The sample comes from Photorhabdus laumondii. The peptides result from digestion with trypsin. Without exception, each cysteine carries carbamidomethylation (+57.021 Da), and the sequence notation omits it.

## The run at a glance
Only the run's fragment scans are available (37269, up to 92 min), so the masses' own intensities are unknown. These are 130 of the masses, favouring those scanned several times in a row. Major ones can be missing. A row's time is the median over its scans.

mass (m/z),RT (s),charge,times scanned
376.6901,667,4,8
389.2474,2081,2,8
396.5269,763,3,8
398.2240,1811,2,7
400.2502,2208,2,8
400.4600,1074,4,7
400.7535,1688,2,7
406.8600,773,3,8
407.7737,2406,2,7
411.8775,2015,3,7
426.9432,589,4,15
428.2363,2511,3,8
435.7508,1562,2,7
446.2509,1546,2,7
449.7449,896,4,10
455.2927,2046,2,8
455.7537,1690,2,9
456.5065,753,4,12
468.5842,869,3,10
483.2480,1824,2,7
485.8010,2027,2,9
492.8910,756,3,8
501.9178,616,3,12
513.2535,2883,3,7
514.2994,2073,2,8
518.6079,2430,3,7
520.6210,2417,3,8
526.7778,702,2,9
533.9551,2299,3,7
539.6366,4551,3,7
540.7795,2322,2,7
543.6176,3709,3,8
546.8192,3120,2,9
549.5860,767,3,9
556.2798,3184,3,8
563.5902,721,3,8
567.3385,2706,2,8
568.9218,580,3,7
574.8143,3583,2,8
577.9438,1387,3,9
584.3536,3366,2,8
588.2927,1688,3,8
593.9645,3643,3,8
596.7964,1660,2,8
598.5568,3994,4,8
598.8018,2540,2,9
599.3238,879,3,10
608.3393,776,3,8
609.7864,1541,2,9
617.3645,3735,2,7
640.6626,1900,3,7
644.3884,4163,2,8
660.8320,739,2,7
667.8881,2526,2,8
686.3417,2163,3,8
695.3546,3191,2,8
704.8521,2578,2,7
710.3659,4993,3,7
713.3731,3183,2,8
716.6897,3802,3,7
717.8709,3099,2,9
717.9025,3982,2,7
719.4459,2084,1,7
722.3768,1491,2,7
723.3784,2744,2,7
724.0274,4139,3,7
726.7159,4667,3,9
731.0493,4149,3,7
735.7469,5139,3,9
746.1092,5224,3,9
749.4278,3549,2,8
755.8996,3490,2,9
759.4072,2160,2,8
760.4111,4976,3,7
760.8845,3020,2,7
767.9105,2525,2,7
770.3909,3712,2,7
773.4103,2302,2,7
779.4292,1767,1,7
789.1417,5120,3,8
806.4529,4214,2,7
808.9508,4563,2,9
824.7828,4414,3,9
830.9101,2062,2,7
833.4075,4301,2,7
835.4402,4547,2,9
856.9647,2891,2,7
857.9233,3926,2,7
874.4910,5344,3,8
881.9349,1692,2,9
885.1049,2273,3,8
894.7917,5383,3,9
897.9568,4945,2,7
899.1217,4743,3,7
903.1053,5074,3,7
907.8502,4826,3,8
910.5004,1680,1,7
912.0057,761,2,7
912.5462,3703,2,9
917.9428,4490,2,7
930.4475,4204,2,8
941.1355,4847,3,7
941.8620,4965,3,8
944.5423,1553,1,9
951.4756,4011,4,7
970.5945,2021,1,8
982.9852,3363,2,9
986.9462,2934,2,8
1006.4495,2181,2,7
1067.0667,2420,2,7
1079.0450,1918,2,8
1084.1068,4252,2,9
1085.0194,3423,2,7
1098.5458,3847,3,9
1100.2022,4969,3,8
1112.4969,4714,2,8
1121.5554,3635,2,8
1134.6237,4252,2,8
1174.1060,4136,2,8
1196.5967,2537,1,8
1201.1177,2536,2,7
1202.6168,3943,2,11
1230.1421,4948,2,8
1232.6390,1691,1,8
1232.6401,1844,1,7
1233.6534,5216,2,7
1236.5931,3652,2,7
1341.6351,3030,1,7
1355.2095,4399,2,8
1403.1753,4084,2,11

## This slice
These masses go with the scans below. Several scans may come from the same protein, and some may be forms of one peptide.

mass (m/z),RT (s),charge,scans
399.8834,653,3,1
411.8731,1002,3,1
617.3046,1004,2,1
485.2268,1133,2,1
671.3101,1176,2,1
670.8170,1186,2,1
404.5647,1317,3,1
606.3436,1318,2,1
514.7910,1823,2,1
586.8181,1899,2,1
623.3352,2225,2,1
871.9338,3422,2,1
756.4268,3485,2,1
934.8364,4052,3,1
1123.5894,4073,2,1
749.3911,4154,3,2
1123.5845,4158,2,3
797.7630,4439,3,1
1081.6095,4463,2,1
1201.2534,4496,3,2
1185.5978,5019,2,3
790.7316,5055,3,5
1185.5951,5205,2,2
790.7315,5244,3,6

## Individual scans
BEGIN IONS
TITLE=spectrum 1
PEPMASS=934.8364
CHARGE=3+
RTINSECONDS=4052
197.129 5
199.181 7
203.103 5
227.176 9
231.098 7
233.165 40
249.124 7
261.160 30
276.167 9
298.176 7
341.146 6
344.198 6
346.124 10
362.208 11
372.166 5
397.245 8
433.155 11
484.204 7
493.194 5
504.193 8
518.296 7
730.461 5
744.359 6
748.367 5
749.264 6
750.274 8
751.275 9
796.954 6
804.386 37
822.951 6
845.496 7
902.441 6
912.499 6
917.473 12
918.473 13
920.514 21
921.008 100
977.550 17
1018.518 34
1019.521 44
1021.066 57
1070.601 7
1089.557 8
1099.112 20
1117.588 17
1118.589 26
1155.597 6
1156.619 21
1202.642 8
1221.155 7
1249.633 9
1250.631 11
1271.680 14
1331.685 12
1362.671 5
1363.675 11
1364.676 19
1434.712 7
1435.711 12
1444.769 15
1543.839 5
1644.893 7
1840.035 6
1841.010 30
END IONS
Peptide call: IFTEDGVSIPVTVIEIEDN(+0.98)RVTQVK
Estimated probability: 98%
Annotation: 197.13 [internal PV] | 203.10 [internal TE-CO] | 231.10 [internal TE] | 233.17 [a(2)] | 249.12 [internal FT] | 261.16 [b(2)] | 298.18 [internal SIP] | 344.20 [b(3)-H2O] | 346.12 [internal TED] | 362.21 [b(3)] | 397.25 [internal VSIP] | 493.19 [internal FTED] | 730.46 [y(6)] | 744.36 [b(7)-H2O] | 822.95 [y(14)++] | 912.50 [y(16)-NH3++] | 921.01 [y(16)++] | 977.55 [y(17)++] | 1021.07 [y(18)++] | 1070.60 [y(19)++] | 1089.56 [y(9)] | 1099.11 [y(20)++] | 1155.60 [b(21)-H2O++] | 1156.62 [y(21)++] | 1202.64 [y(10)] | 1221.16 [y(22)++] | 1271.68 [y(23)++] | 1331.69 [y(11)] | 1444.77 [y(12)] | 1543.84 [y(13)] | 1644.89 [y(14)] | 1841.01 [y(16)]

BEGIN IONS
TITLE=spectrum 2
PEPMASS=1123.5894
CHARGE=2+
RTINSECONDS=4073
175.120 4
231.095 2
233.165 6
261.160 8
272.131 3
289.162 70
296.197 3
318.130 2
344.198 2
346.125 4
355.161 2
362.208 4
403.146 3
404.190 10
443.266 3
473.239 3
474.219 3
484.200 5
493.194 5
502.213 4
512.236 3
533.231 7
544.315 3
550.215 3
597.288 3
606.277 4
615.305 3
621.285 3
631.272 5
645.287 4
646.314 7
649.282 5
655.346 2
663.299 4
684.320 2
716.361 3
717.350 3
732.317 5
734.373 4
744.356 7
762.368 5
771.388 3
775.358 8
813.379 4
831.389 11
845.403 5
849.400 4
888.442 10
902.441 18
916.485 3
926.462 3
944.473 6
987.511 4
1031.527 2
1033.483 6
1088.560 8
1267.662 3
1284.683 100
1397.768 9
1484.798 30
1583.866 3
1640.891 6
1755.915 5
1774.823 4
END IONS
Compared with scan 1, the neutral mass is about 556.32 Da lighter. The peaks in common include that scan's b(2) and b(3). Shifted by that mass: scan 1's y(9) to 533.23 (y(4) here), y(10) to 646.31 (y(5) here), y(11) to 775.36 (y(6) here), y(12) to 888.44 (y(7) here), y(13) to 987.51 (y(8) here).
Peptide call: IFTEDGVSIPVTVIEIEDNR
Estimated probability: 90%
Annotation: 175.12 [y(1)] | 231.10 [internal TE] | 233.17 [a(2)] | 261.16 [b(2)] | 289.16 [y(2)] | 344.20 [b(3)-H2O] | 346.13 [internal TED] | 362.21 [b(3)] | 403.15 [internal TEDG] | 404.19 [y(3)] | 473.24 [b(4)-H2O] | 493.19 [internal FTED] | 533.23 [y(4)] | 606.28 [b(5)] | 645.29 [b(6)-H2O] | 646.31 [y(5)] | 663.30 [b(6)] | 734.37 [a(7)] | 744.36 [b(7)-H2O] | 762.37 [b(7)] | 775.36 [y(6)] | 831.39 [b(8)-H2O] | 849.40 [b(8)] | 888.44 [y(7)] | 944.47 [b(9)-H2O] | 987.51 [y(8)] | 1088.56 [y(9)] | 1267.66 [y(11)-NH3] | 1284.68 [y(11)] | 1397.77 [y(12)] | 1484.80 [y(13)] | 1583.87 [y(14)] | 1640.89 [y(15)] | 1755.92 [y(16)]

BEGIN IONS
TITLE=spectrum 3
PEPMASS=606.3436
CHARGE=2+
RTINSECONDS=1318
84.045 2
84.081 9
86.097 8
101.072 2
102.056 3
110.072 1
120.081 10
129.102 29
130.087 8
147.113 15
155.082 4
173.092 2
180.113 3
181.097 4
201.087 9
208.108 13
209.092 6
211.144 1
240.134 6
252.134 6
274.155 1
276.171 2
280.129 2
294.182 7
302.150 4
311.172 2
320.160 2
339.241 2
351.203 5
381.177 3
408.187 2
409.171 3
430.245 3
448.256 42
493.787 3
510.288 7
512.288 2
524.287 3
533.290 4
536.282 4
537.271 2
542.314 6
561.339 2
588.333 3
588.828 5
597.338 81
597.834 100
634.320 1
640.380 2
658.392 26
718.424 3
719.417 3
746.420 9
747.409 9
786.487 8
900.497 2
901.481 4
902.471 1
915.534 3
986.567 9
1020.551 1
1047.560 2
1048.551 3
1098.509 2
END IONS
Peptide call: QPAEKPLPGFK
Estimated probability: 99%
Annotation: 84.05 [immonium E-H2O] | 84.08 [immonium K-NH3] | 86.10 [immonium L/I] | 101.07 [a(1)] | 102.06 [immonium E] | 120.08 [immonium F] | 129.10 [y(1)-H2O] | 130.09 [y(1)-NH3] | 147.11 [y(1)] | 155.08 [internal PG] | 173.09 [internal AE-CO] | 201.09 [internal AE] | 208.11 [b(2)-H2O] | 209.09 [b(2)-NH3] | 211.14 [internal PL] | 276.17 [y(2)-H2O] | 280.13 [b(3)-NH3] | 294.18 [y(2)] | 302.15 [internal PGF] | 339.24 [internal KPL] | 351.20 [y(3)] | 408.19 [b(4)-H2O] | 409.17 [b(4)-NH3] | 430.25 [y(4)-H2O] | 448.26 [y(4)] | 493.79 [y(9)++] | 512.29 [internal PLPGF] | 524.29 [b(10)-H2O++] | 533.29 [b(10)++] | 536.28 [b(5)-H2O] | 537.27 [b(5)-NH3] | 542.31 [y(10)++] | 561.34 [y(5)] | 597.34 [p-H2O++] | 597.83 [p-NH3++] | 634.32 [b(6)-NH3] | 658.39 [y(6)] | 746.42 [b(7)-H2O] | 747.41 [b(7)-NH3] | 786.49 [y(7)] | 900.50 [b(9)-H2O] | 901.48 [b(9)-NH3] | 902.47 [b(9)-NH3 isotope] | 915.53 [y(8)] | 986.57 [y(9)] | 1047.56 [b(10)-H2O] | 1048.55 [b(10)-NH3]

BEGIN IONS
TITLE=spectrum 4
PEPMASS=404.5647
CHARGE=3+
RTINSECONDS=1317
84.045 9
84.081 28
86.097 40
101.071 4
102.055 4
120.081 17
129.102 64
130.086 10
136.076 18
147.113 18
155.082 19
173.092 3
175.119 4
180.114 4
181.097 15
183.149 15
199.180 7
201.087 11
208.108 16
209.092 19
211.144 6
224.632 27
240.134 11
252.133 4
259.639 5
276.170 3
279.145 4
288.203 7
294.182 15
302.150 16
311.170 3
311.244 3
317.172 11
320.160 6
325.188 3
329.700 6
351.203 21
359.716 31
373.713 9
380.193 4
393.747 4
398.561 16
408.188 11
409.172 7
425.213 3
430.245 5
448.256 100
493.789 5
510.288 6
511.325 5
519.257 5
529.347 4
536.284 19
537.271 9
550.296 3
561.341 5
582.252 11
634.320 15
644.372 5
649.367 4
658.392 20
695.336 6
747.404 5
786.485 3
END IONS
The same neutral mass as scan 3, at another charge and at about the same time. The peaks in common include that scan's y(1), y(2), y(3), y(4), y(5), y(6), y(7) and y(9)++.
Peptide call: QPAEKPLPGFK
Estimated probability: 99%
Annotation: 84.05 [immonium E-H2O] | 84.08 [immonium K-NH3] | 86.10 [immonium L/I] | 101.07 [a(1)] | 102.06 [immonium E] | 120.08 [immonium F] | 129.10 [y(1)-H2O] | 130.09 [y(1)-NH3] | 147.11 [y(1)] | 155.08 [internal PG] | 173.09 [internal AE-CO] | 183.15 [internal PL-CO] | 201.09 [internal AE] | 208.11 [b(2)-H2O] | 209.09 [b(2)-NH3] | 211.14 [internal PL] | 224.63 [y(4)++] | 276.17 [y(2)-H2O] | 279.15 [b(3)-H2O] | 294.18 [y(2)] | 302.15 [internal PGF] | 317.17 [b(6)-H2O++] | 329.70 [y(6)++] | 351.20 [y(3)] | 373.71 [b(7)-H2O++] | 393.75 [y(7)++] | 398.56 [p-H2O+++] | 408.19 [b(4)-H2O] | 409.17 [b(4)-NH3] | 430.25 [y(4)-H2O] | 448.26 [y(4)] | 493.79 [y(9)++] | 536.28 [b(5)-H2O] | 537.27 [b(5)-NH3] | 561.34 [y(5)] | 634.32 [b(6)-NH3] | 658.39 [y(6)] | 747.40 [b(7)-NH3] | 786.49 [y(7)]

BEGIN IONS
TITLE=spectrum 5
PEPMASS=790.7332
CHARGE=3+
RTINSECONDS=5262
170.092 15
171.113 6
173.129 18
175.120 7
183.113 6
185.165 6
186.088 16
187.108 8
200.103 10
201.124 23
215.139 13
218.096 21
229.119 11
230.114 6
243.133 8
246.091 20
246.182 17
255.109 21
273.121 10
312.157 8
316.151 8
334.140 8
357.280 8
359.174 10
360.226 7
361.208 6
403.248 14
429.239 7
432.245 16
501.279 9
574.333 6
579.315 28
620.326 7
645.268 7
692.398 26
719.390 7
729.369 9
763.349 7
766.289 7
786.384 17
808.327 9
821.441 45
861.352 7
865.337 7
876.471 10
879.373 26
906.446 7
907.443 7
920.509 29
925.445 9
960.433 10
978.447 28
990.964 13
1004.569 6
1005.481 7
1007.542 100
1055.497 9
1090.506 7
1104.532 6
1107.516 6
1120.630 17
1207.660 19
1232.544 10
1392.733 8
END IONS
Peptide call: LSEGEEYAVGQSISVEIFADVK
Estimated probability: 99%
Annotation: 171.11 [internal AV] | 173.13 [a(2)] | 183.11 [b(2)-H2O] | 186.09 [internal GQ] | 187.11 [internal SV] | 201.12 [b(2)] | 215.14 [internal EI-CO] | 229.12 [internal VE] | 243.13 [internal EI] | 246.18 [y(2)] | 255.11 [internal GQS-H2O] | 273.12 [internal GQS] | 312.16 [b(3)-H2O] | 316.15 [internal SVE] | 334.14 [internal FAD] | 361.21 [y(3)] | 429.24 [internal ISVE] | 432.25 [y(4)] | 579.32 [y(5)] | 645.27 [b(6)] | 692.40 [y(6)] | 821.44 [y(7)] | 879.37 [b(8)] | 920.51 [y(8)] | 960.43 [b(9)-H2O] | 978.45 [b(9)] | 1007.54 [y(9)] | 1120.63 [y(10)] | 1207.66 [y(11)] | 1232.54 [b(12)-H2O] | 1392.73 [y(13)]

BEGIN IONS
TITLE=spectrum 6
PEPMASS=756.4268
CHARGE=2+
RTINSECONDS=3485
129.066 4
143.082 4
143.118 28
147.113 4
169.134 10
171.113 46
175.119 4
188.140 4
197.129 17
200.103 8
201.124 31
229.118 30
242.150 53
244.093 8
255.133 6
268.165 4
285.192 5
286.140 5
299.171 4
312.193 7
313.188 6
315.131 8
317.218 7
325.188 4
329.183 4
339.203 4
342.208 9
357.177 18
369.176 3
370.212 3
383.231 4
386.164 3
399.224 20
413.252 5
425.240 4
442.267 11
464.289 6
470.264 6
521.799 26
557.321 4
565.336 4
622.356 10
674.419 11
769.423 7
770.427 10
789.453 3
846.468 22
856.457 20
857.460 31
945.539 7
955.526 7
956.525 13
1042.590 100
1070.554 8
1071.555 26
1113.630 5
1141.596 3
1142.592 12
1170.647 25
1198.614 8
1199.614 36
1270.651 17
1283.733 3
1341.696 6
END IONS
Peptide call: DILGAPVGDTLTLAR
Estimated probability: 99%
Annotation: 175.12 [y(1)] | 201.12 [a(2)] | 229.12 [b(2)] | 268.17 [internal APV] | 325.19 [internal GAPV] | 339.20 [internal LGAP] | 369.18 [internal PVGD] | 399.22 [b(4)] | 442.27 [a(5)] | 470.26 [b(5)] | 521.80 [y(10)++] | 557.32 [y(11)++] | 674.42 [y(6)] | 789.45 [y(7)] | 846.47 [y(8)] | 945.54 [y(9)] | 1042.59 [y(10)] | 1113.63 [y(11)] | 1170.65 [y(12)] | 1283.73 [y(13)]
Probably co-isolated: GLAAGADVSFGTFGLK, 2+, precursor 755.90. Ions: 147.11 [y(1)] | 171.11 [b(2)] | 242.15 [b(3)] | 313.19 [b(4)] | 317.22 [y(3)] | 370.21 [b(5)] | 464.29 [y(4)] | 565.34 [y(5)] | 622.36 [y(6)] | 769.42 [y(7)] | 856.46 [y(8)] | 955.53 [y(9)] | 1070.55 [y(10)] | 1141.60 [y(11)] | 1198.61 [y(12)]

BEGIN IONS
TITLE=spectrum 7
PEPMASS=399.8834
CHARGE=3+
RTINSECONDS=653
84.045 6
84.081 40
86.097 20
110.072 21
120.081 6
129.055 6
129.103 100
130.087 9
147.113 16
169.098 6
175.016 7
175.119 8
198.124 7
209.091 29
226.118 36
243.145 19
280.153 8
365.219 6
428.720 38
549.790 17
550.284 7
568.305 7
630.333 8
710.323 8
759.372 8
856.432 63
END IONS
Peptide call: VNKPEAGHFAK
Estimated probability: 99%
Annotation: 84.05 [immonium E-H2O] | 84.08 [immonium K-NH3] | 110.07 [immonium H] | 120.08 [immonium F] | 129.10 [y(1)-H2O] | 130.09 [y(1)-NH3] | 147.11 [y(1)] | 243.15 [internal NK] | 280.15 [y(5)++] | 365.22 [y(3)] | 428.72 [y(8)++] | 549.79 [y(10)++] | 550.28 [y(10)++ isotope] | 568.31 [b(5)] | 630.33 [y(6)] | 759.37 [y(7)] | 856.43 [y(8)]

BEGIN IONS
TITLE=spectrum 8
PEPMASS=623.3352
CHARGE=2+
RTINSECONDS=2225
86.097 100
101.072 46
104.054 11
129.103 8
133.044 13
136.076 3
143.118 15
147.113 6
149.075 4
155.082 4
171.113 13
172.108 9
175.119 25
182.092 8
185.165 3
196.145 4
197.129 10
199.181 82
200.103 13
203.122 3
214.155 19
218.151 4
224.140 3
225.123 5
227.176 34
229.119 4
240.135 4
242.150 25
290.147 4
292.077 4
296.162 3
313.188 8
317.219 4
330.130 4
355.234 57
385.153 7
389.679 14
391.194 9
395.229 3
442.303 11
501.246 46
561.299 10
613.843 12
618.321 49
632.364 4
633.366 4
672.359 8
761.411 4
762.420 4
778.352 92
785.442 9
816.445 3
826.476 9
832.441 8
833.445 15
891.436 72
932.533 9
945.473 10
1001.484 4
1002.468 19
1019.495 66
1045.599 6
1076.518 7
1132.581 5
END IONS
Peptide call: IIQICGGLTDR
Estimated probability: 99%
Annotation: 86.10 [immonium L/I] | 101.07 [immonium Q] | 133.04 [immonium C(cam)] | 143.12 [internal GL-CO] | 171.11 [internal GL] | 175.12 [y(1)] | 199.18 [a(2)] | 214.16 [internal IQ-CO] | 227.18 [b(2)] | 242.15 [internal IQ] | 290.15 [y(2)] | 355.23 [b(3)] | 389.68 [y(7)++] | 391.19 [y(3)] | 501.25 [y(9)-H2O++] | 561.30 [y(5)] | 618.32 [y(6)] | 778.35 [y(7)] | 891.44 [y(8)] | 1001.48 [y(9)-H2O] | 1002.47 [y(9)-NH3] | 1019.50 [y(9)] | 1132.58 [y(10)]
Probably co-isolated: QAIVAEVSEVAK, 2+, precursor 622.35. Ions: 147.11 [y(1)] | 200.10 [b(2)] | 218.15 [y(2)] | 313.19 [b(3)] | 317.22 [y(3)] | 632.36 [y(6)] | 761.41 [y(7)] | 832.44 [y(8)]

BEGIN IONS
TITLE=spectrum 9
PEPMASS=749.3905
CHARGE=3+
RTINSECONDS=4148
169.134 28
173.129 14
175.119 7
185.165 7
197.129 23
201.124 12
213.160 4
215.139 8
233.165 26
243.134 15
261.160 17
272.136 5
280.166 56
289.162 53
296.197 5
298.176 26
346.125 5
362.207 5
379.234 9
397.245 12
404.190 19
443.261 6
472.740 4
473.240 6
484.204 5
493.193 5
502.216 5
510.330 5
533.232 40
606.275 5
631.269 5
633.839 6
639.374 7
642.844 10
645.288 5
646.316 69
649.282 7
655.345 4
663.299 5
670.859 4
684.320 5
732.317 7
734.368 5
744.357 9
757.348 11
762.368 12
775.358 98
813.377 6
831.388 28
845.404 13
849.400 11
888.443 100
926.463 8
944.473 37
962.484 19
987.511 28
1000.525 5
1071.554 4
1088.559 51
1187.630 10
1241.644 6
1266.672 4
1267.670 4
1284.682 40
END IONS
The same neutral mass as scan 2, in a different charge state. The peaks in common include scan 2's y(3), y(4), y(5), y(6), y(7), y(8), y(9) and y(11).
Peptide call: IFTEDGVSIPVTVIEIEDNR
Estimated probability: 99%
Annotation: 169.13 [internal PV-CO] | 173.13 [internal SI-CO] | 175.12 [y(1)] | 185.17 [internal VI-CO] | 197.13 [internal PV] | 201.12 [internal SI] | 213.16 [internal VI] | 215.14 [internal IE-CO] | 233.17 [a(2)] | 243.13 [internal IE] | 261.16 [b(2)] | 272.14 [y(2)-NH3] | 280.17 [internal SIP-H2O] | 289.16 [y(2)] | 298.18 [internal SIP] | 346.13 [internal TED] | 362.21 [b(3)] | 397.25 [internal VSIP] | 404.19 [y(3)] | 473.24 [b(4)-H2O] | 493.19 [internal FTED] | 510.33 [internal PVTVI] | 533.23 [y(4)] | 606.28 [b(5)] | 633.84 [y(11)-H2O++] | 639.37 [internal PVTVIE] | 642.84 [y(11)++] | 645.29 [b(6)-H2O] | 646.32 [y(5)] | 663.30 [b(6)] | 734.37 [a(7)] | 744.36 [b(7)-H2O] | 757.35 [y(6)-H2O] | 762.37 [b(7)] | 775.36 [y(6)] | 831.39 [b(8)-H2O] | 849.40 [b(8)] | 888.44 [y(7)] | 944.47 [b(9)-H2O] | 962.48 [b(9)] | 987.51 [y(8)] | 1088.56 [y(9)] | 1187.63 [y(10)] | 1241.64 [b(12)-H2O] | 1266.67 [y(11)-H2O] | 1267.67 [y(11)-H2O isotope] | 1284.68 [y(11)]

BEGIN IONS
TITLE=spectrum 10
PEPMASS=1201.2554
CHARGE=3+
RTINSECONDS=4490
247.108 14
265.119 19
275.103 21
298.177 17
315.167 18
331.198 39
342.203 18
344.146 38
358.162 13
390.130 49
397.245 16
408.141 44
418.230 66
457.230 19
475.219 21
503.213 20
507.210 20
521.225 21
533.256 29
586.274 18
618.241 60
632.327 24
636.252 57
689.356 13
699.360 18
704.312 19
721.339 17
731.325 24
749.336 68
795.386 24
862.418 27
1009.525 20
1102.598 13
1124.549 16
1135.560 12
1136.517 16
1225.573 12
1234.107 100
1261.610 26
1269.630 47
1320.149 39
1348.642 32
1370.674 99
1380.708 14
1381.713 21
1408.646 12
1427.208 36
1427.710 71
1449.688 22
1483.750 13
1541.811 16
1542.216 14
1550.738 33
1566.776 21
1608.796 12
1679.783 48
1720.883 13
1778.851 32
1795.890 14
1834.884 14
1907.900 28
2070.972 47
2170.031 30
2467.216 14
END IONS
Peptide call: EYDLDLITTAPTVVYEVETTSHDTLYVDSPSK
Estimated probability: 99%
Annotation: 265.12 [a(2)] | 275.10 [b(2)-H2O] | 298.18 [internal PTV] | 331.20 [y(3)] | 342.20 [internal LDL] | 344.15 [internal DLD] | 358.16 [internal EVE] | 390.13 [b(3)-H2O] | 397.25 [internal PTVV] | 408.14 [b(3)] | 418.23 [y(4)] | 457.23 [internal DLDL] | 503.21 [b(4)-H2O] | 507.21 [internal YDLD] | 521.23 [b(4)] | 533.26 [y(5)] | 618.24 [b(5)-H2O] | 632.33 [y(6)] | 636.25 [b(5)] | 689.36 [internal PTVVYE] | 721.34 [a(6)] | 731.33 [b(6)-H2O] | 749.34 [b(6)] | 795.39 [y(7)] | 862.42 [b(7)] | 1009.53 [y(9)] | 1124.55 [y(10)] | 1135.56 [b(10)] | 1225.57 [y(22)-NH3++] | 1234.11 [y(22)++] | 1261.61 [y(11)] | 1269.63 [y(23)++] | 1320.15 [y(24)++] | 1348.64 [y(12)] | 1370.67 [y(25)++] | 1427.21 [y(26)++] | 1427.71 [y(26)++ isotope] | 1449.69 [y(13)] | 1483.75 [y(27)++] | 1550.74 [y(14)] | 1679.78 [y(15)] | 1778.85 [y(16)] | 1907.90 [y(17)] | 2070.97 [y(18)] | 2170.03 [y(19)] | 2467.22 [y(22)]

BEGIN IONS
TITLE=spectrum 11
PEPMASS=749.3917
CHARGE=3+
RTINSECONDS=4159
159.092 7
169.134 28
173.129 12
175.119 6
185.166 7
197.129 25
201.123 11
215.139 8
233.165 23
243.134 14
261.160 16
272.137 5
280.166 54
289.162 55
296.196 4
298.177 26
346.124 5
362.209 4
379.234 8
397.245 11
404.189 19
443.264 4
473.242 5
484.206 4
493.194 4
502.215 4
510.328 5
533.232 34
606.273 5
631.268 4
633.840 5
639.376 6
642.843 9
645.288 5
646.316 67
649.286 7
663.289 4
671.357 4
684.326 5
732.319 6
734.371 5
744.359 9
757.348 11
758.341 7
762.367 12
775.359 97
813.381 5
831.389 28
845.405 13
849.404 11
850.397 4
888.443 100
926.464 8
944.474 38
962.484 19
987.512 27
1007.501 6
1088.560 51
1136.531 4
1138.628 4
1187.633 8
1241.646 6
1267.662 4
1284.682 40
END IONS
The same precursor as scan 9 and at about the same time. The peaks in common include scan 9's y(5), y(6), y(7), y(8), y(9), y(10), y(11) and y(11)++.
Peptide call: IFTEDGVSIPVTVIEIEDNR
Estimated probability: 99%
Annotation: 169.13 [internal PV-CO] | 173.13 [internal SI-CO] | 175.12 [y(1)] | 197.13 [internal PV] | 201.12 [internal SI] | 215.14 [internal IE-CO] | 233.17 [a(2)] | 243.13 [internal IE] | 261.16 [b(2)] | 272.14 [y(2)-NH3] | 280.17 [internal SIP-H2O] | 289.16 [y(2)] | 298.18 [internal SIP] | 346.12 [internal TED] | 362.21 [b(3)] | 397.25 [internal VSIP] | 404.19 [y(3)] | 473.24 [b(4)-H2O] | 493.19 [internal FTED] | 510.33 [internal PVTVI] | 533.23 [y(4)] | 606.27 [b(5)] | 633.84 [y(11)-H2O++] | 639.38 [internal PVTVIE] | 642.84 [y(11)++] | 645.29 [b(6)-H2O] | 646.32 [y(5)] | 734.37 [a(7)] | 744.36 [b(7)-H2O] | 757.35 [y(6)-H2O] | 758.34 [y(6)-H2O isotope] | 762.37 [b(7)] | 775.36 [y(6)] | 831.39 [b(8)-H2O] | 849.40 [b(8)] | 850.40 [b(8) isotope] | 888.44 [y(7)] | 944.47 [b(9)-H2O] | 962.48 [b(9)] | 987.51 [y(8)] | 1088.56 [y(9)] | 1187.63 [y(10)] | 1241.65 [b(12)-H2O] | 1267.66 [y(11)-NH3] | 1284.68 [y(11)]

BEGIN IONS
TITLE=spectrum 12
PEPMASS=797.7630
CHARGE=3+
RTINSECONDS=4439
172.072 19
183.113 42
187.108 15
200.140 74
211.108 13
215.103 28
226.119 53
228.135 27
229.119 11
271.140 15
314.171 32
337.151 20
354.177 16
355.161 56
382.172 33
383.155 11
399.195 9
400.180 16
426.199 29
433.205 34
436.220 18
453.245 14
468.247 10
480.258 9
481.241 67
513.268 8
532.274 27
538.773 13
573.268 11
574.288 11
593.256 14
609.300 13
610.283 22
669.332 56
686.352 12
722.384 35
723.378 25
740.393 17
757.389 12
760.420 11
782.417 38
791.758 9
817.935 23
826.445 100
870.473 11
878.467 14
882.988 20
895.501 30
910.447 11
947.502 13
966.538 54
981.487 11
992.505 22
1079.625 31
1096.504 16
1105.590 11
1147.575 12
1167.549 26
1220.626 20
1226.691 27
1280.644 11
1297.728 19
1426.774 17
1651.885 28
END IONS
Peptide call: QVGNVELPQEAFLAILHVGKDN
Estimated probability: 99%
Annotation: 172.07 [internal GN] | 200.14 [a(2)] | 211.11 [b(2)-NH3] | 226.12 [internal PQ] | 228.14 [b(2)] | 229.12 [internal VE] | 271.14 [internal VGN] | 337.15 [internal PQE-H2O] | 355.16 [internal PQE] | 382.17 [b(4)-NH3] | 399.20 [b(4)] | 400.18 [internal GNVE] | 426.20 [internal PQEA] | 433.21 [y(4)] | 468.25 [internal ELPQ] | 480.26 [b(5)-H2O] | 481.24 [b(5)-NH3] | 532.27 [y(5)] | 573.27 [internal PQEAF] | 609.30 [b(6)-H2O] | 610.28 [b(6)-NH3] | 669.33 [y(6)] | 686.35 [internal PQEAFL] | 722.38 [b(7)-H2O] | 723.38 [b(7)-H2O isotope] | 740.39 [b(7)] | 782.42 [y(7)] | 791.76 [p-H2O+++] | 817.94 [y(15)-NH3++] | 826.45 [y(15)++] | 878.47 [y(8)-NH3] | 882.99 [y(16)++] | 895.50 [y(8)] | 947.50 [y(17)++] | 966.54 [y(9)] | 1079.63 [y(10)] | 1147.58 [b(11)-H2O] | 1226.69 [y(11)] | 1297.73 [y(12)] | 1426.77 [y(13)] | 1651.89 [y(15)]

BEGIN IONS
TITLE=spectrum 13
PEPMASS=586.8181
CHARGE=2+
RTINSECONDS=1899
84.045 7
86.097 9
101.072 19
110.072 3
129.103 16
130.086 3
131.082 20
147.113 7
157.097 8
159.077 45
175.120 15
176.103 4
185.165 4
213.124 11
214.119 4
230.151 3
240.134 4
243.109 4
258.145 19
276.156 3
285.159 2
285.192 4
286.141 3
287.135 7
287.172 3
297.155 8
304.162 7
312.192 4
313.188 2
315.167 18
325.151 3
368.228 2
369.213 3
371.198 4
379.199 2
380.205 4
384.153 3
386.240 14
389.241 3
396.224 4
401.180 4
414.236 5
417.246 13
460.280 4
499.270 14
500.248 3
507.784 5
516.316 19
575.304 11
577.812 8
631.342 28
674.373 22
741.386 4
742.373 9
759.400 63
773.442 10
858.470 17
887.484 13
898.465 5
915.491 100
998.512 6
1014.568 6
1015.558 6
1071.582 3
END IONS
Peptide call: TGVGVQDVIER
Estimated probability: 99%
Annotation: 84.05 [immonium E-H2O] | 86.10 [immonium L/I] | 101.07 [immonium Q] | 129.10 [internal GV-CO] | 131.08 [a(2)] | 157.10 [internal GV] | 159.08 [b(2)] | 175.12 [y(1)] | 214.12 [internal GVG] | 230.15 [a(3)] | 240.13 [b(3)-H2O] | 258.15 [b(3)] | 285.16 [internal GVQ] | 287.14 [y(2)-NH3] | 287.17 [a(4)] | 297.16 [b(4)-H2O] | 304.16 [y(2)] | 313.19 [internal GVGV] | 315.17 [b(4)] | 371.20 [y(6)-H2O++] | 380.21 [y(6)++] | 386.24 [a(5)] | 396.22 [b(5)-H2O] | 414.24 [b(5)] | 417.25 [y(3)] | 507.78 [y(9)++] | 516.32 [y(4)] | 577.81 [p-H2O++] | 631.34 [y(5)] | 741.39 [y(6)-H2O] | 742.37 [y(6)-NH3] | 759.40 [y(6)] | 858.47 [y(7)] | 898.47 [y(8)-NH3] | 915.49 [y(8)] | 998.51 [b(10)] | 1014.57 [y(9)] | 1071.58 [y(10)]
Probably co-isolated: SAQNVVDALEK, 2+, precursor 587.31. Ions: 147.11 [y(1)] | 276.16 [y(2)] | 389.24 [y(3)] | 401.18 [b(4)] | 460.28 [y(4)] | 500.25 [b(5)] | 575.30 [y(5)] | 674.37 [y(6)] | 773.44 [y(7)] | 887.48 [y(8)] | 1015.56 [y(9)]

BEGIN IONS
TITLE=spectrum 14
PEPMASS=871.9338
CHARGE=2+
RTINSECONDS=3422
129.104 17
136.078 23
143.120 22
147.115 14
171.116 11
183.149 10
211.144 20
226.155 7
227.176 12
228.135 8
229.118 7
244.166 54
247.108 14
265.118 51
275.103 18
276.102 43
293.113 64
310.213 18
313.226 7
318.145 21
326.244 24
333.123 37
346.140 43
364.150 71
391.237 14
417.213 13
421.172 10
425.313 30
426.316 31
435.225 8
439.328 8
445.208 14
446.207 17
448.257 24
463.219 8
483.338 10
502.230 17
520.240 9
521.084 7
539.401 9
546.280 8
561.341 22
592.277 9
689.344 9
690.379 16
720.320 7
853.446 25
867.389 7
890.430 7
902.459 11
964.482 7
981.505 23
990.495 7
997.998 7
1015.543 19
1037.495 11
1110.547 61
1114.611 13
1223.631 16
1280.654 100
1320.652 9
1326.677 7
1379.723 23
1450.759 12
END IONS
Peptide call: EYAVGIEQYELGFPK
Estimated probability: 99%
Annotation: 129.10 [y(1)-H2O] | 136.08 [immonium Y] | 143.12 [internal AV-CO] | 147.12 [y(1)] | 171.12 [internal AV] | 226.16 [y(2)-H2O] | 228.14 [internal AVG] | 244.17 [y(2)] | 265.12 [a(2)] | 275.10 [b(2)-H2O] | 293.11 [b(2)] | 346.14 [b(3)-H2O] | 364.15 [b(3)] | 391.24 [y(3)] | 421.17 [internal EQY] | 435.23 [a(4)] | 445.21 [b(4)-H2O] | 448.26 [y(4)] | 463.22 [b(4)] | 502.23 [b(5)-H2O] | 520.24 [b(5)] | 561.34 [y(5)] | 690.38 [y(6)] | 853.45 [y(7)] | 890.43 [b(8)] | 964.48 [y(8)-NH3] | 981.51 [y(8)] | 1110.55 [y(9)] | 1223.63 [y(10)] | 1280.65 [y(11)] | 1379.72 [y(12)] | 1450.76 [y(13)]

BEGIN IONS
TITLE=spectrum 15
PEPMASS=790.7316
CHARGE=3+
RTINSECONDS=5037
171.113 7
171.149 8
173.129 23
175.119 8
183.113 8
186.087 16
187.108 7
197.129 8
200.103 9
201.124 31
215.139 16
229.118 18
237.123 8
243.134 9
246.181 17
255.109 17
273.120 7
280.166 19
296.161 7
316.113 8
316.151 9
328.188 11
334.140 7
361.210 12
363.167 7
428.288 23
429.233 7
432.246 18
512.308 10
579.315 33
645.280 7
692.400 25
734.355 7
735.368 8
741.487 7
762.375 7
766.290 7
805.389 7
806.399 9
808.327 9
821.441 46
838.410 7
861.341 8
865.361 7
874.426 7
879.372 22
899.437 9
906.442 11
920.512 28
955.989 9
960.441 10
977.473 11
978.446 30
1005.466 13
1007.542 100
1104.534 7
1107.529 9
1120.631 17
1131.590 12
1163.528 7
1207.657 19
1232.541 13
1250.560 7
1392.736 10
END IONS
Same precursor as scan 5, but 4 min earlier. Shared peaks include that scan's y(5), y(6), y(7), y(8), y(9), y(10), y(11) and y(13).
Peptide call: LSEGEEYAVGQSISVEIFADVK
Estimated probability: 99%
Annotation: 171.11 [internal AV] | 173.13 [a(2)] | 183.11 [b(2)-H2O] | 186.09 [internal GQ] | 187.11 [internal SV] | 201.12 [b(2)] | 215.14 [internal EI-CO] | 229.12 [internal VE] | 243.13 [internal EI] | 246.18 [y(2)] | 255.11 [internal GQS-H2O] | 273.12 [internal GQS] | 316.11 [internal EGE] | 316.15 [internal SVE] | 334.14 [internal FAD] | 361.21 [y(3)] | 429.23 [internal ISVE] | 432.25 [y(4)] | 579.32 [y(5)] | 645.28 [b(6)] | 692.40 [y(6)] | 808.33 [b(7)] | 821.44 [y(7)] | 879.37 [b(8)] | 920.51 [y(8)] | 960.44 [b(9)-H2O] | 978.45 [b(9)] | 1007.54 [y(9)] | 1120.63 [y(10)] | 1163.53 [b(11)] | 1207.66 [y(11)] | 1232.54 [b(12)-H2O] | 1250.56 [b(12)] | 1392.74 [y(13)]

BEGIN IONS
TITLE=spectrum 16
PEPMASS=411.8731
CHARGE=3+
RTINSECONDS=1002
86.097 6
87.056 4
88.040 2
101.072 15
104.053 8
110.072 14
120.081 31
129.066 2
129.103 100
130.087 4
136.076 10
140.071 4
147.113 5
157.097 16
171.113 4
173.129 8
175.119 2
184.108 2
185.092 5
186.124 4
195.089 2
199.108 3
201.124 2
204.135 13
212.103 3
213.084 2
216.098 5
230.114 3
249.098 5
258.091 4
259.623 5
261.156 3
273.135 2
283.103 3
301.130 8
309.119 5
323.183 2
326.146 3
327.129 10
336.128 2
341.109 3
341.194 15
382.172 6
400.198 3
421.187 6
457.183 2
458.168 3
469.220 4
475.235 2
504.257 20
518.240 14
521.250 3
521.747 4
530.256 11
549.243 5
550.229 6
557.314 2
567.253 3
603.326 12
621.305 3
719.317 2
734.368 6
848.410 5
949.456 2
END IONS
Peptide call: GVQTNMVYHGK
Estimated probability: 99%
Annotation: 87.06 [immonium N] | 101.07 [immonium Q] | 104.05 [immonium M] | 110.07 [immonium H] | 129.10 [a(2)] | 130.09 [y(1)-NH3] | 136.08 [immonium Y] | 147.11 [y(1)] | 157.10 [b(2)] | 186.12 [y(2)-H2O] | 195.09 [internal HG] | 204.14 [y(2)] | 212.10 [internal QT-H2O] | 216.10 [internal TN] | 230.11 [internal QT] | 273.14 [internal YH-CO] | 301.13 [internal YH] | 323.18 [y(3)-H2O] | 341.19 [y(3)] | 400.20 [internal VYH] | 475.24 [y(8)++] | 504.26 [y(4)] | 530.26 [y(9)-H2O++] | 603.33 [y(5)] | 734.37 [y(6)] | 848.41 [y(7)] | 949.46 [y(8)]

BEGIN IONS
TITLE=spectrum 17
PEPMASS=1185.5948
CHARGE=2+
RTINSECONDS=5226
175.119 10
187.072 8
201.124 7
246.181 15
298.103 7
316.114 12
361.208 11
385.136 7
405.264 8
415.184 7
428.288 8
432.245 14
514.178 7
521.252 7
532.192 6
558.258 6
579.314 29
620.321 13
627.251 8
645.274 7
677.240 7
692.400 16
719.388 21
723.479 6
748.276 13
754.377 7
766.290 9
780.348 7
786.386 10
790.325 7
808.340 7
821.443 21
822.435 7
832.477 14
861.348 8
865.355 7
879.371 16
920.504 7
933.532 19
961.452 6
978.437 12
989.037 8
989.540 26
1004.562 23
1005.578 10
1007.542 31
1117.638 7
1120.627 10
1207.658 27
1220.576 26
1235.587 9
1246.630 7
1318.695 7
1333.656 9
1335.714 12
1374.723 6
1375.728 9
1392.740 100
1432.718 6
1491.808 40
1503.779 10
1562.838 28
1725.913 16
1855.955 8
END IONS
The same neutral mass as scan 15, at another charge, but 3 min later. Recurring here: that scan's y(5), y(6), y(7), y(8), y(9), y(10), y(11) and y(13).
Peptide call: LSEGEEYAVGQSISVEIFADVK
Estimated probability: 99%
Annotation: 187.07 [internal EG] | 201.12 [b(2)] | 246.18 [y(2)] | 298.10 [internal EGE-H2O] | 316.11 [internal EGE] | 361.21 [y(3)] | 432.25 [y(4)] | 579.31 [y(5)] | 645.27 [b(6)] | 692.40 [y(6)] | 780.35 [a(7)] | 790.33 [b(7)-H2O] | 808.34 [b(7)] | 821.44 [y(7)] | 822.44 [y(7) isotope] | 879.37 [b(8)] | 920.50 [y(8)] | 978.44 [b(9)] | 989.54 [y(9)-H2O] | 1007.54 [y(9)] | 1120.63 [y(10)] | 1207.66 [y(11)] | 1318.70 [y(12)-NH3] | 1335.71 [y(12)] | 1374.72 [y(13)-H2O] | 1375.73 [y(13)-H2O isotope] | 1392.74 [y(13)] | 1491.81 [y(14)] | 1562.84 [y(15)] | 1725.91 [y(16)]

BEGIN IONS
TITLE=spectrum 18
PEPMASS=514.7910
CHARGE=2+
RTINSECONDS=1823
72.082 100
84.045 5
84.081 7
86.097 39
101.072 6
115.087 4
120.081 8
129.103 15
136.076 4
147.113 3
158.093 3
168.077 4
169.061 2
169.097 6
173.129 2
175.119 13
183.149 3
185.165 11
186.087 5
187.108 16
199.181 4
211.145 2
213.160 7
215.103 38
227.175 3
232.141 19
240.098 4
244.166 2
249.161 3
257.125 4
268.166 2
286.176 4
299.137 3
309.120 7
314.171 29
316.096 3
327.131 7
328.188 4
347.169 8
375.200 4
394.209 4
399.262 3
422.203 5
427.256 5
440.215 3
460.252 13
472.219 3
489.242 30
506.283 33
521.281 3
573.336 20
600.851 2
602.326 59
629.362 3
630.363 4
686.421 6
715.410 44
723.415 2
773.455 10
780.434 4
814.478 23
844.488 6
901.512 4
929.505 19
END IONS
Peptide call: VDVLINAER
Estimated probability: 99%
Annotation: 72.08 [immonium V] | 84.05 [immonium E-H2O] | 86.10 [immonium L/I] | 158.09 [y(1)-NH3] | 175.12 [y(1)] | 185.17 [internal VL-CO] | 187.11 [a(2)] | 199.18 [internal LI-CO] | 213.16 [internal VL] | 215.10 [b(2)] | 227.18 [internal LI] | 286.18 [a(3)] | 314.17 [b(3)] | 328.19 [internal DVL] | 375.20 [y(3)] | 399.26 [a(4)] | 427.26 [b(4)] | 472.22 [y(4)-NH3] | 489.24 [y(4)] | 602.33 [y(5)] | 715.41 [y(6)] | 814.48 [y(7)] | 929.51 [y(8)]
Probably co-isolated: QGASLLIDGR, 2+, precursor 515.29. Ions: 186.09 [b(2)] | 232.14 [y(2)] | 257.13 [b(3)] | 347.17 [y(3)] | 460.25 [y(4)] | 573.34 [y(5)] | 686.42 [y(6)] | 773.46 [y(7)] | 844.49 [y(8)] | 901.51 [y(9)]

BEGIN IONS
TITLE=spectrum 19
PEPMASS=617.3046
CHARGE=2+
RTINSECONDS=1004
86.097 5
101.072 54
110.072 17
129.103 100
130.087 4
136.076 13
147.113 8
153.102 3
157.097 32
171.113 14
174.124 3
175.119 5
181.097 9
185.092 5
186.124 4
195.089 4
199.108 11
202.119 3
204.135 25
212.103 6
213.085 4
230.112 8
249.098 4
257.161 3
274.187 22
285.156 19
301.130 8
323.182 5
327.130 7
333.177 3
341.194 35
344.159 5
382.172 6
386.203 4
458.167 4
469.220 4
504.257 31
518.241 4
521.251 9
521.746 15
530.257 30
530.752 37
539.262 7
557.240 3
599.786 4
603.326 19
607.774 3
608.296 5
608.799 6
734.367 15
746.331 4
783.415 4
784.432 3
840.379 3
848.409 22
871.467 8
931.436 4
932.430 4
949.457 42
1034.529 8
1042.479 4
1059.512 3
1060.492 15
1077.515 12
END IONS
The same neutral mass as scan 16, in a different charge state and at about the same time. Recurring here: that scan's y(1), y(2), y(3), y(4), y(5), y(6), y(7) and y(8).
Peptide call: GVQTNMVYHGK
Estimated probability: 99%
Annotation: 101.07 [immonium Q] | 110.07 [immonium H] | 129.10 [a(2)] | 130.09 [y(1)-NH3] | 136.08 [immonium Y] | 147.11 [y(1)] | 157.10 [b(2)] | 186.12 [y(2)-H2O] | 195.09 [internal HG] | 202.12 [internal QT-CO] | 204.14 [y(2)] | 212.10 [internal QT-H2O] | 230.11 [internal QT] | 257.16 [a(3)] | 285.16 [b(3)] | 301.13 [internal YH] | 323.18 [y(3)-H2O] | 341.19 [y(3)] | 344.16 [internal QTN] | 386.20 [b(4)] | 504.26 [y(4)] | 530.26 [y(9)-H2O++] | 530.75 [y(9)-NH3++] | 539.26 [y(9)++] | 603.33 [y(5)] | 608.30 [p-H2O++] | 608.80 [p-NH3++] | 734.37 [y(6)] | 848.41 [y(7)] | 932.43 [y(8)-NH3] | 949.46 [y(8)] | 1059.51 [y(9)-H2O] | 1060.49 [y(9)-NH3] | 1077.52 [y(9)]

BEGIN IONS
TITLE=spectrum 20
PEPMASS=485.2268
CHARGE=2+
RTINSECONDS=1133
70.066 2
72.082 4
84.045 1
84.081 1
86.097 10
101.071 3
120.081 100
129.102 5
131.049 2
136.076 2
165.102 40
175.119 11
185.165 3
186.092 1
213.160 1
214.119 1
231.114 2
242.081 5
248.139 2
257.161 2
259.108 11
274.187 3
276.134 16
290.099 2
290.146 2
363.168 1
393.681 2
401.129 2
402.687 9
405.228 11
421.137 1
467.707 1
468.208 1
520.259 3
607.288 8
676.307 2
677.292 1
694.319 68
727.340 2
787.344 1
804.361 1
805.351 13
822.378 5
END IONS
Peptide call: FQSSDMVR
Estimated probability: 99%
Annotation: 72.08 [immonium V] | 84.05 [immonium Q-NH3] | 101.07 [immonium Q] | 120.08 [immonium F] | 175.12 [y(1)] | 231.11 [internal MV] | 248.14 [a(2)] | 257.16 [y(2)-NH3] | 259.11 [b(2)-NH3] | 274.19 [y(2)] | 276.13 [b(2)] | 290.10 [internal SSD] | 363.17 [b(3)] | 402.69 [y(7)-H2O++] | 405.23 [y(3)] | 421.14 [internal SSDM] | 520.26 [y(4)] | 607.29 [y(5)] | 676.31 [y(6)-H2O] | 677.29 [y(6)-NH3] | 694.32 [y(6)] | 804.36 [y(7)-H2O] | 805.35 [y(7)-NH3] | 822.38 [y(7)]

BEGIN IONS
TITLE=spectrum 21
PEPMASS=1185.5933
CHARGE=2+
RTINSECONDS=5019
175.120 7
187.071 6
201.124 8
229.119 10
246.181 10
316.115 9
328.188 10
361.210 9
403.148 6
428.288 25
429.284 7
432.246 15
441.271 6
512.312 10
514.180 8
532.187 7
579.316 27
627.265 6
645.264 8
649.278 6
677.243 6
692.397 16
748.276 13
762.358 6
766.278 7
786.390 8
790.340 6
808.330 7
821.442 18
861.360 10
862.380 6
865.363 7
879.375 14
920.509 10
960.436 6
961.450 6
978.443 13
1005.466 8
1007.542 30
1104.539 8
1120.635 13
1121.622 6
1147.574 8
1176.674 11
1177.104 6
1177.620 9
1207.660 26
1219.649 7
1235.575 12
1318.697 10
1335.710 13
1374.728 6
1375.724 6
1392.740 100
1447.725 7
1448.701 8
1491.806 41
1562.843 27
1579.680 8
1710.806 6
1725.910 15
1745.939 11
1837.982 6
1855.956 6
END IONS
The same neutral mass as scan 15, in a different charge state and at about the same time. Shared peaks include that scan's y(5), y(6), y(7), y(8), y(9), y(10), y(11) and y(13).
Peptide call: LSEGEEYAVGQSISVEIFADVK
Estimated probability: 99%
Annotation: 187.07 [internal EG] | 201.12 [b(2)] | 229.12 [internal VE] | 246.18 [y(2)] | 316.12 [internal EGE] | 361.21 [y(3)] | 403.15 [internal SEGE] | 432.25 [y(4)] | 579.32 [y(5)] | 627.27 [b(6)-H2O] | 692.40 [y(6)] | 808.33 [b(7)] | 821.44 [y(7)] | 861.36 [b(8)-H2O] | 879.38 [b(8)] | 920.51 [y(8)] | 960.44 [b(9)-H2O] | 961.45 [b(9)-H2O isotope] | 978.44 [b(9)] | 1007.54 [y(9)] | 1120.64 [y(10)] | 1121.62 [y(10) isotope] | 1207.66 [y(11)] | 1318.70 [y(12)-NH3] | 1335.71 [y(12)] | 1374.73 [y(13)-H2O] | 1375.72 [y(13)-NH3] | 1392.74 [y(13)] | 1491.81 [y(14)] | 1562.84 [y(15)] | 1725.91 [y(16)]

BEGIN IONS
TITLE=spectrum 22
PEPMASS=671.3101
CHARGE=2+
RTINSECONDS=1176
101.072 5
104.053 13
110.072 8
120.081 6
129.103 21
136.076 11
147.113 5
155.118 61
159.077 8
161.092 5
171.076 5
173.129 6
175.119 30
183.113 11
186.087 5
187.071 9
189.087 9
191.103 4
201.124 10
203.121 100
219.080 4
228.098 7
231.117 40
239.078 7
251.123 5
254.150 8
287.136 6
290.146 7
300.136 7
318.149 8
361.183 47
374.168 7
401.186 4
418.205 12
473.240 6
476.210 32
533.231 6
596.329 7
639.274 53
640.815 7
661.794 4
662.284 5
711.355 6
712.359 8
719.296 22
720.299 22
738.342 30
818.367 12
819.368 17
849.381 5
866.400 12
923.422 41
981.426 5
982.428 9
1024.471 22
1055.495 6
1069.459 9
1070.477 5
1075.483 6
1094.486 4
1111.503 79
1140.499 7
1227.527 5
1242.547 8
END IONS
Peptide call: VMSTGQVYN(+0.98)ADR
Estimated probability: 99%
Annotation: 101.07 [immonium Q] | 104.05 [immonium M] | 136.08 [immonium Y] | 159.08 [internal TG] | 161.09 [internal ST-CO] | 171.08 [internal ST-H2O] | 175.12 [y(1)] | 186.09 [internal GQ] | 187.07 [internal N(+0.98)A] | 189.09 [internal ST] | 203.12 [a(2)] | 219.08 [internal MS] | 231.12 [b(2)] | 287.14 [internal TGQ] | 290.15 [y(2)] | 300.14 [b(3)-H2O] | 318.15 [b(3)] | 361.18 [y(3)] | 374.17 [internal STGQ] | 401.19 [b(4)-H2O] | 639.27 [y(5)] | 738.34 [y(6)] | 849.38 [b(8)-NH3] | 923.42 [y(8)] | 1024.47 [y(9)] | 1094.49 [y(10)-NH3] | 1111.50 [y(10)] | 1242.55 [y(11)]

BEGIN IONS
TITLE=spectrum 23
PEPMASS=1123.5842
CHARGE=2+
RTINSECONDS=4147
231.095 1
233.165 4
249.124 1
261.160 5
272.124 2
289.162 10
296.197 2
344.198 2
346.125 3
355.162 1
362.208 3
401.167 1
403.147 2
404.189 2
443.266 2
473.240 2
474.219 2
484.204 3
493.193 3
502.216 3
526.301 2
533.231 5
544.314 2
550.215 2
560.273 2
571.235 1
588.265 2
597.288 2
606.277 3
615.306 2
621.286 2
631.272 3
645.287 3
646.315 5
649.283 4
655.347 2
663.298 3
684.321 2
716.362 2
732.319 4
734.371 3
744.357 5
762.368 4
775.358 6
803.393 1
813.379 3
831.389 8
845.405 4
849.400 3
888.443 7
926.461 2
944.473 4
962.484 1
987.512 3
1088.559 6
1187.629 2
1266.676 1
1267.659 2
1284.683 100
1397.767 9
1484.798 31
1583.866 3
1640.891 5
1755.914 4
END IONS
The same neutral mass as scan 11, at another charge and at about the same time. Recurring here: that scan's y(4), y(5), y(6), y(7), y(8), y(9), y(10) and y(11).
Peptide call: IFTEDGVSIPVTVIEIEDNR
Estimated probability: 99%
Annotation: 231.10 [internal TE] | 233.17 [a(2)] | 249.12 [internal FT] | 261.16 [b(2)] | 272.12 [internal DGV] | 289.16 [y(2)] | 344.20 [b(3)-H2O] | 346.13 [internal TED] | 362.21 [b(3)] | 401.17 [internal EDGV] | 403.15 [internal TEDG] | 404.19 [y(3)] | 473.24 [b(4)-H2O] | 493.19 [internal FTED] | 533.23 [y(4)] | 588.27 [b(5)-H2O] | 606.28 [b(5)] | 645.29 [b(6)-H2O] | 646.32 [y(5)] | 663.30 [b(6)] | 734.37 [a(7)] | 744.36 [b(7)-H2O] | 762.37 [b(7)] | 775.36 [y(6)] | 831.39 [b(8)-H2O] | 849.40 [b(8)] | 888.44 [y(7)] | 944.47 [b(9)-H2O] | 962.48 [b(9)] | 987.51 [y(8)] | 1088.56 [y(9)] | 1187.63 [y(10)] | 1266.68 [y(11)-H2O] | 1267.66 [y(11)-NH3] | 1284.68 [y(11)] | 1397.77 [y(12)] | 1484.80 [y(13)] | 1583.87 [y(14)] | 1640.89 [y(15)] | 1755.91 [y(16)]

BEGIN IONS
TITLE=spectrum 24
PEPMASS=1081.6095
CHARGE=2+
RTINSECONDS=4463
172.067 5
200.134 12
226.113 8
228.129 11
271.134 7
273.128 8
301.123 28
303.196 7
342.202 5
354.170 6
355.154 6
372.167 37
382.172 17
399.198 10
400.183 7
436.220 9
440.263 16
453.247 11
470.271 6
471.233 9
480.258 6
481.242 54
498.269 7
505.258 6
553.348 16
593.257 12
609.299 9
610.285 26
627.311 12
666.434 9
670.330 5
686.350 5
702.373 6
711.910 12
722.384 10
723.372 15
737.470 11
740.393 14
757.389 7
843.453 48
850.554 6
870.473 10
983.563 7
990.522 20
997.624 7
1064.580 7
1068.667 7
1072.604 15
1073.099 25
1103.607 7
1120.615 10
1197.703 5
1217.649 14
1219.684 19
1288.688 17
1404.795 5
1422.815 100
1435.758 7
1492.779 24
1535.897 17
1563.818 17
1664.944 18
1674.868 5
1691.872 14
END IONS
Compared with scan 12, the neutral mass is about 229.06 Da lighter. Recurring here: that scan's b(4) and b(7). Shifted by that mass: that scan's y(6) to 440.26 (y(4) here), y(7) to 553.35 (y(5) here), y(8) to 666.43 (y(6) here), y(9) to 737.47 (y(7) here), y(10) to 850.55 (y(8) here).
Peptide call: QVGNVELPQEAFLAILHVGK
Estimated probability: 90%
Annotation: 342.20 [internal VEL] | 382.17 [b(4)-NH3] | 399.20 [b(4)] | 400.18 [internal GNVE] | 440.26 [y(4)] | 470.27 [a(5)] | 480.26 [b(5)-H2O] | 481.24 [b(5)-NH3] | 498.27 [b(5)] | 553.35 [y(5)] | 609.30 [b(6)-H2O] | 610.29 [b(6)-NH3] | 627.31 [b(6)] | 666.43 [y(6)] | 686.35 [internal PQEAFL] | 711.91 [y(13)++] | 722.38 [b(7)-H2O] | 723.37 [b(7)-NH3] | 737.47 [y(7)] | 740.39 [b(7)] | 850.55 [y(8)] | 997.62 [y(9)] | 1068.67 [y(10)] | 1072.60 [p-H2O++] | 1073.10 [p-NH3++] | 1197.70 [y(11)] | 1404.80 [y(13)-H2O] | 1422.82 [y(13)] | 1535.90 [y(14)] | 1664.94 [y(15)]
Probably co-isolated: NWAVQAGFANLFPLQACVR, 2+, precursor 1081.55. Ions: 372.17 [b(3)] | 471.23 [b(4)] | 505.26 [y(4)] | 670.33 [b(6)] | 843.45 [y(7)] | 990.52 [y(8)] | 1103.61 [y(9)] | 1217.65 [y(10)] | 1288.69 [y(11)] | 1435.76 [y(12)] | 1492.78 [y(13)] | 1563.82 [y(14)] | 1691.87 [y(15)]

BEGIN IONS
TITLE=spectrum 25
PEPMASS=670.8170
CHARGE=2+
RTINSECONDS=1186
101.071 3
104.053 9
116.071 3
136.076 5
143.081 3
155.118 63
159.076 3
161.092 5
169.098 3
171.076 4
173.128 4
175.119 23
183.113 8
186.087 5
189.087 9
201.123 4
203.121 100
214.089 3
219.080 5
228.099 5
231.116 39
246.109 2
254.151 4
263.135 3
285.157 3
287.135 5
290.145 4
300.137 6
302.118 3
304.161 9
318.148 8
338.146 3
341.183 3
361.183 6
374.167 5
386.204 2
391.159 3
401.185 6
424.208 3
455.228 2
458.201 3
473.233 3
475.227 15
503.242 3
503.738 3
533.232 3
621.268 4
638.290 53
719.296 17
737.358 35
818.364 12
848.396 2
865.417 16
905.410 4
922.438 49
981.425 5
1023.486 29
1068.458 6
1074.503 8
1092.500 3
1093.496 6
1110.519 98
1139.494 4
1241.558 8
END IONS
Compared with scan 22, the neutral mass is about 0.99 Da lighter. Recurring here: that scan's b(2), b(3), y(1), y(2) and y(3). Shifted by that mass: that scan's y(5) to 638.29, y(6) to 737.36, y(8) to 922.44, y(9) to 1023.49, y(10) to 1110.52.
Peptide call: VMSTGQVYNADR
Estimated probability: 99%
Annotation: 101.07 [immonium Q] | 104.05 [immonium M] | 136.08 [immonium Y] | 159.08 [internal TG] | 161.09 [internal ST-CO] | 171.08 [internal ST-H2O] | 175.12 [y(1)] | 186.09 [internal GQ] | 189.09 [internal ST] | 203.12 [a(2)] | 219.08 [internal MS] | 228.10 [internal STG-H2O] | 231.12 [b(2)] | 246.11 [internal STG] | 263.14 [internal VY] | 285.16 [internal GQV] | 287.14 [internal TGQ] | 290.15 [y(2)] | 300.14 [b(3)-H2O] | 318.15 [b(3)] | 361.18 [y(3)] | 374.17 [internal STGQ] | 386.20 [internal TGQV] | 401.19 [b(4)-H2O] | 424.21 [y(7)-H2O++] | 475.23 [y(4)] | 503.24 [y(9)-H2O++] | 503.74 [y(9)-NH3++] | 638.29 [y(5)] | 737.36 [y(6)] | 848.40 [b(8)-H2O] | 865.42 [y(7)] | 905.41 [y(8)-NH3] | 922.44 [y(8)] | 1023.49 [y(9)] | 1092.50 [y(10)-H2O] | 1093.50 [y(10)-NH3] | 1110.52 [y(10)] | 1241.56 [y(11)]

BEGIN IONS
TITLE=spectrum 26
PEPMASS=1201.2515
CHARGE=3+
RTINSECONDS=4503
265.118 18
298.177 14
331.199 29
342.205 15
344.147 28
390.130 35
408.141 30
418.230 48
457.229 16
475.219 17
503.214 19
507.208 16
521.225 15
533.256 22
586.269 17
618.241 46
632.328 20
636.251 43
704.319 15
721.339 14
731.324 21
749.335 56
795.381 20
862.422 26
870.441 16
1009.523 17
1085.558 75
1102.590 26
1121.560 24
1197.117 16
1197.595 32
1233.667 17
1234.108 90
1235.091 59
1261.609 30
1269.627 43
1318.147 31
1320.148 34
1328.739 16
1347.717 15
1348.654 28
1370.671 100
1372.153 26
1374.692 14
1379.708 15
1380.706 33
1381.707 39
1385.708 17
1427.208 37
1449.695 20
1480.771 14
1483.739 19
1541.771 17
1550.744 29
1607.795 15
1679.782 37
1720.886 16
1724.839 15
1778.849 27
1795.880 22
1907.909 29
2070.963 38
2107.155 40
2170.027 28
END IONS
The same precursor as scan 10 and at about the same time. Shared peaks include scan 10's y(18), y(19), y(22)++, y(23)++, y(24)++, y(25)++, y(26)++ and y(27)++.
Peptide call: EYDLDLITTAPTVVYEVETTSHDTLYVDSPSK
Estimated probability: 99%
Annotation: 265.12 [a(2)] | 298.18 [internal PTV] | 331.20 [y(3)] | 342.21 [internal LDL] | 344.15 [internal DLD] | 390.13 [b(3)-H2O] | 408.14 [b(3)] | 418.23 [y(4)] | 457.23 [internal DLDL] | 503.21 [b(4)-H2O] | 507.21 [internal YDLD] | 521.23 [b(4)] | 533.26 [y(5)] | 618.24 [b(5)-H2O] | 632.33 [y(6)] | 636.25 [b(5)] | 721.34 [a(6)] | 731.32 [b(6)-H2O] | 749.34 [b(6)] | 795.38 [y(7)] | 862.42 [b(7)] | 1009.52 [y(9)] | 1234.11 [y(22)++] | 1261.61 [y(11)] | 1269.63 [y(23)++] | 1320.15 [y(24)++] | 1348.65 [y(12)] | 1370.67 [y(25)++] | 1427.21 [y(26)++] | 1449.70 [y(13)] | 1483.74 [y(27)++] | 1550.74 [y(14)] | 1679.78 [y(15)] | 1778.85 [y(16)] | 1907.91 [y(17)] | 2070.96 [y(18)] | 2170.03 [y(19)]

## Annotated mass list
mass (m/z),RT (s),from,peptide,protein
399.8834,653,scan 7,VNKPEAGHFAK,rplC
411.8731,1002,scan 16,GVQTNMVYHGK,lepA
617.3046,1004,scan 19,GVQTNMVYHGK,lepA
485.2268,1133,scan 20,FQSSDMVR,lepA
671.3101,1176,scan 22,VMSTGQVYN(+0.98)ADR,lepA
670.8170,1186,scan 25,VMSTGQVYNADR,lepA
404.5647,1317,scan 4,QPAEKPLPGFK,lepA
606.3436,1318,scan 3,QPAEKPLPGFK,lepA
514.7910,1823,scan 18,VDVLINAER,lepA
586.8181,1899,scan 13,TGVGVQDVIER,lepA
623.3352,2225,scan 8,IIQICGGLTDR,lepA
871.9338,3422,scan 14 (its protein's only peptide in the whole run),EYAVGIEQYELGFPK,nudE (rests on one peptide)
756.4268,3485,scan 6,DILGAPVGDTLTLAR,lepA
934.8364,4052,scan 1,IFTEDGVSIPVTVIEIEDN(+0.98)RVTQVK,rplC
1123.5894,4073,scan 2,IFTEDGVSIPVTVIEIEDNR,rplC
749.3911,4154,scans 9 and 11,IFTEDGVSIPVTVIEIEDNR,rplC
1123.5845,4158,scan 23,IFTEDGVSIPVTVIEIEDNR,rplC
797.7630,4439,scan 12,QVGNVELPQEAFLAILHVGKDN,lepA
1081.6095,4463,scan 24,QVGNVELPQEAFLAILHVGK,lepA
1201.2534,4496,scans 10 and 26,EYDLDLITTAPTVVYEVETTSHDTLYVDSPSK,lepA
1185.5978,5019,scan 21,LSEGEEYAVGQSISVEIFADVK,rplC
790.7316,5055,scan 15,LSEGEEYAVGQSISVEIFADVK,rplC
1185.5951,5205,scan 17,LSEGEEYAVGQSISVEIFADVK,rplC
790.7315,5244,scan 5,LSEGEEYAVGQSISVEIFADVK,rplC

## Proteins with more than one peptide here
- Scans 1, 2, 5, 7, 9, 11, 15, 17, 21 and 23: 4 peptides of Large ribosomal subunit protein uL3 (rplC, Q7MYF1). These scans cover residues 14-38, 60-70 and 84-105 of its 209 residues.
- Scans 3, 4, 6, 8, 10, 12, 13, 16, 18, 19, 20, 22, 24, 25 and 26: 11 peptides of Elongation factor 4 (lepA, Q7N1X3). These scans cover residues 24-34, 165-175, 225-236, 264-289, 358-389, 427-437, 475-491 and 577-598 of its 598 residues.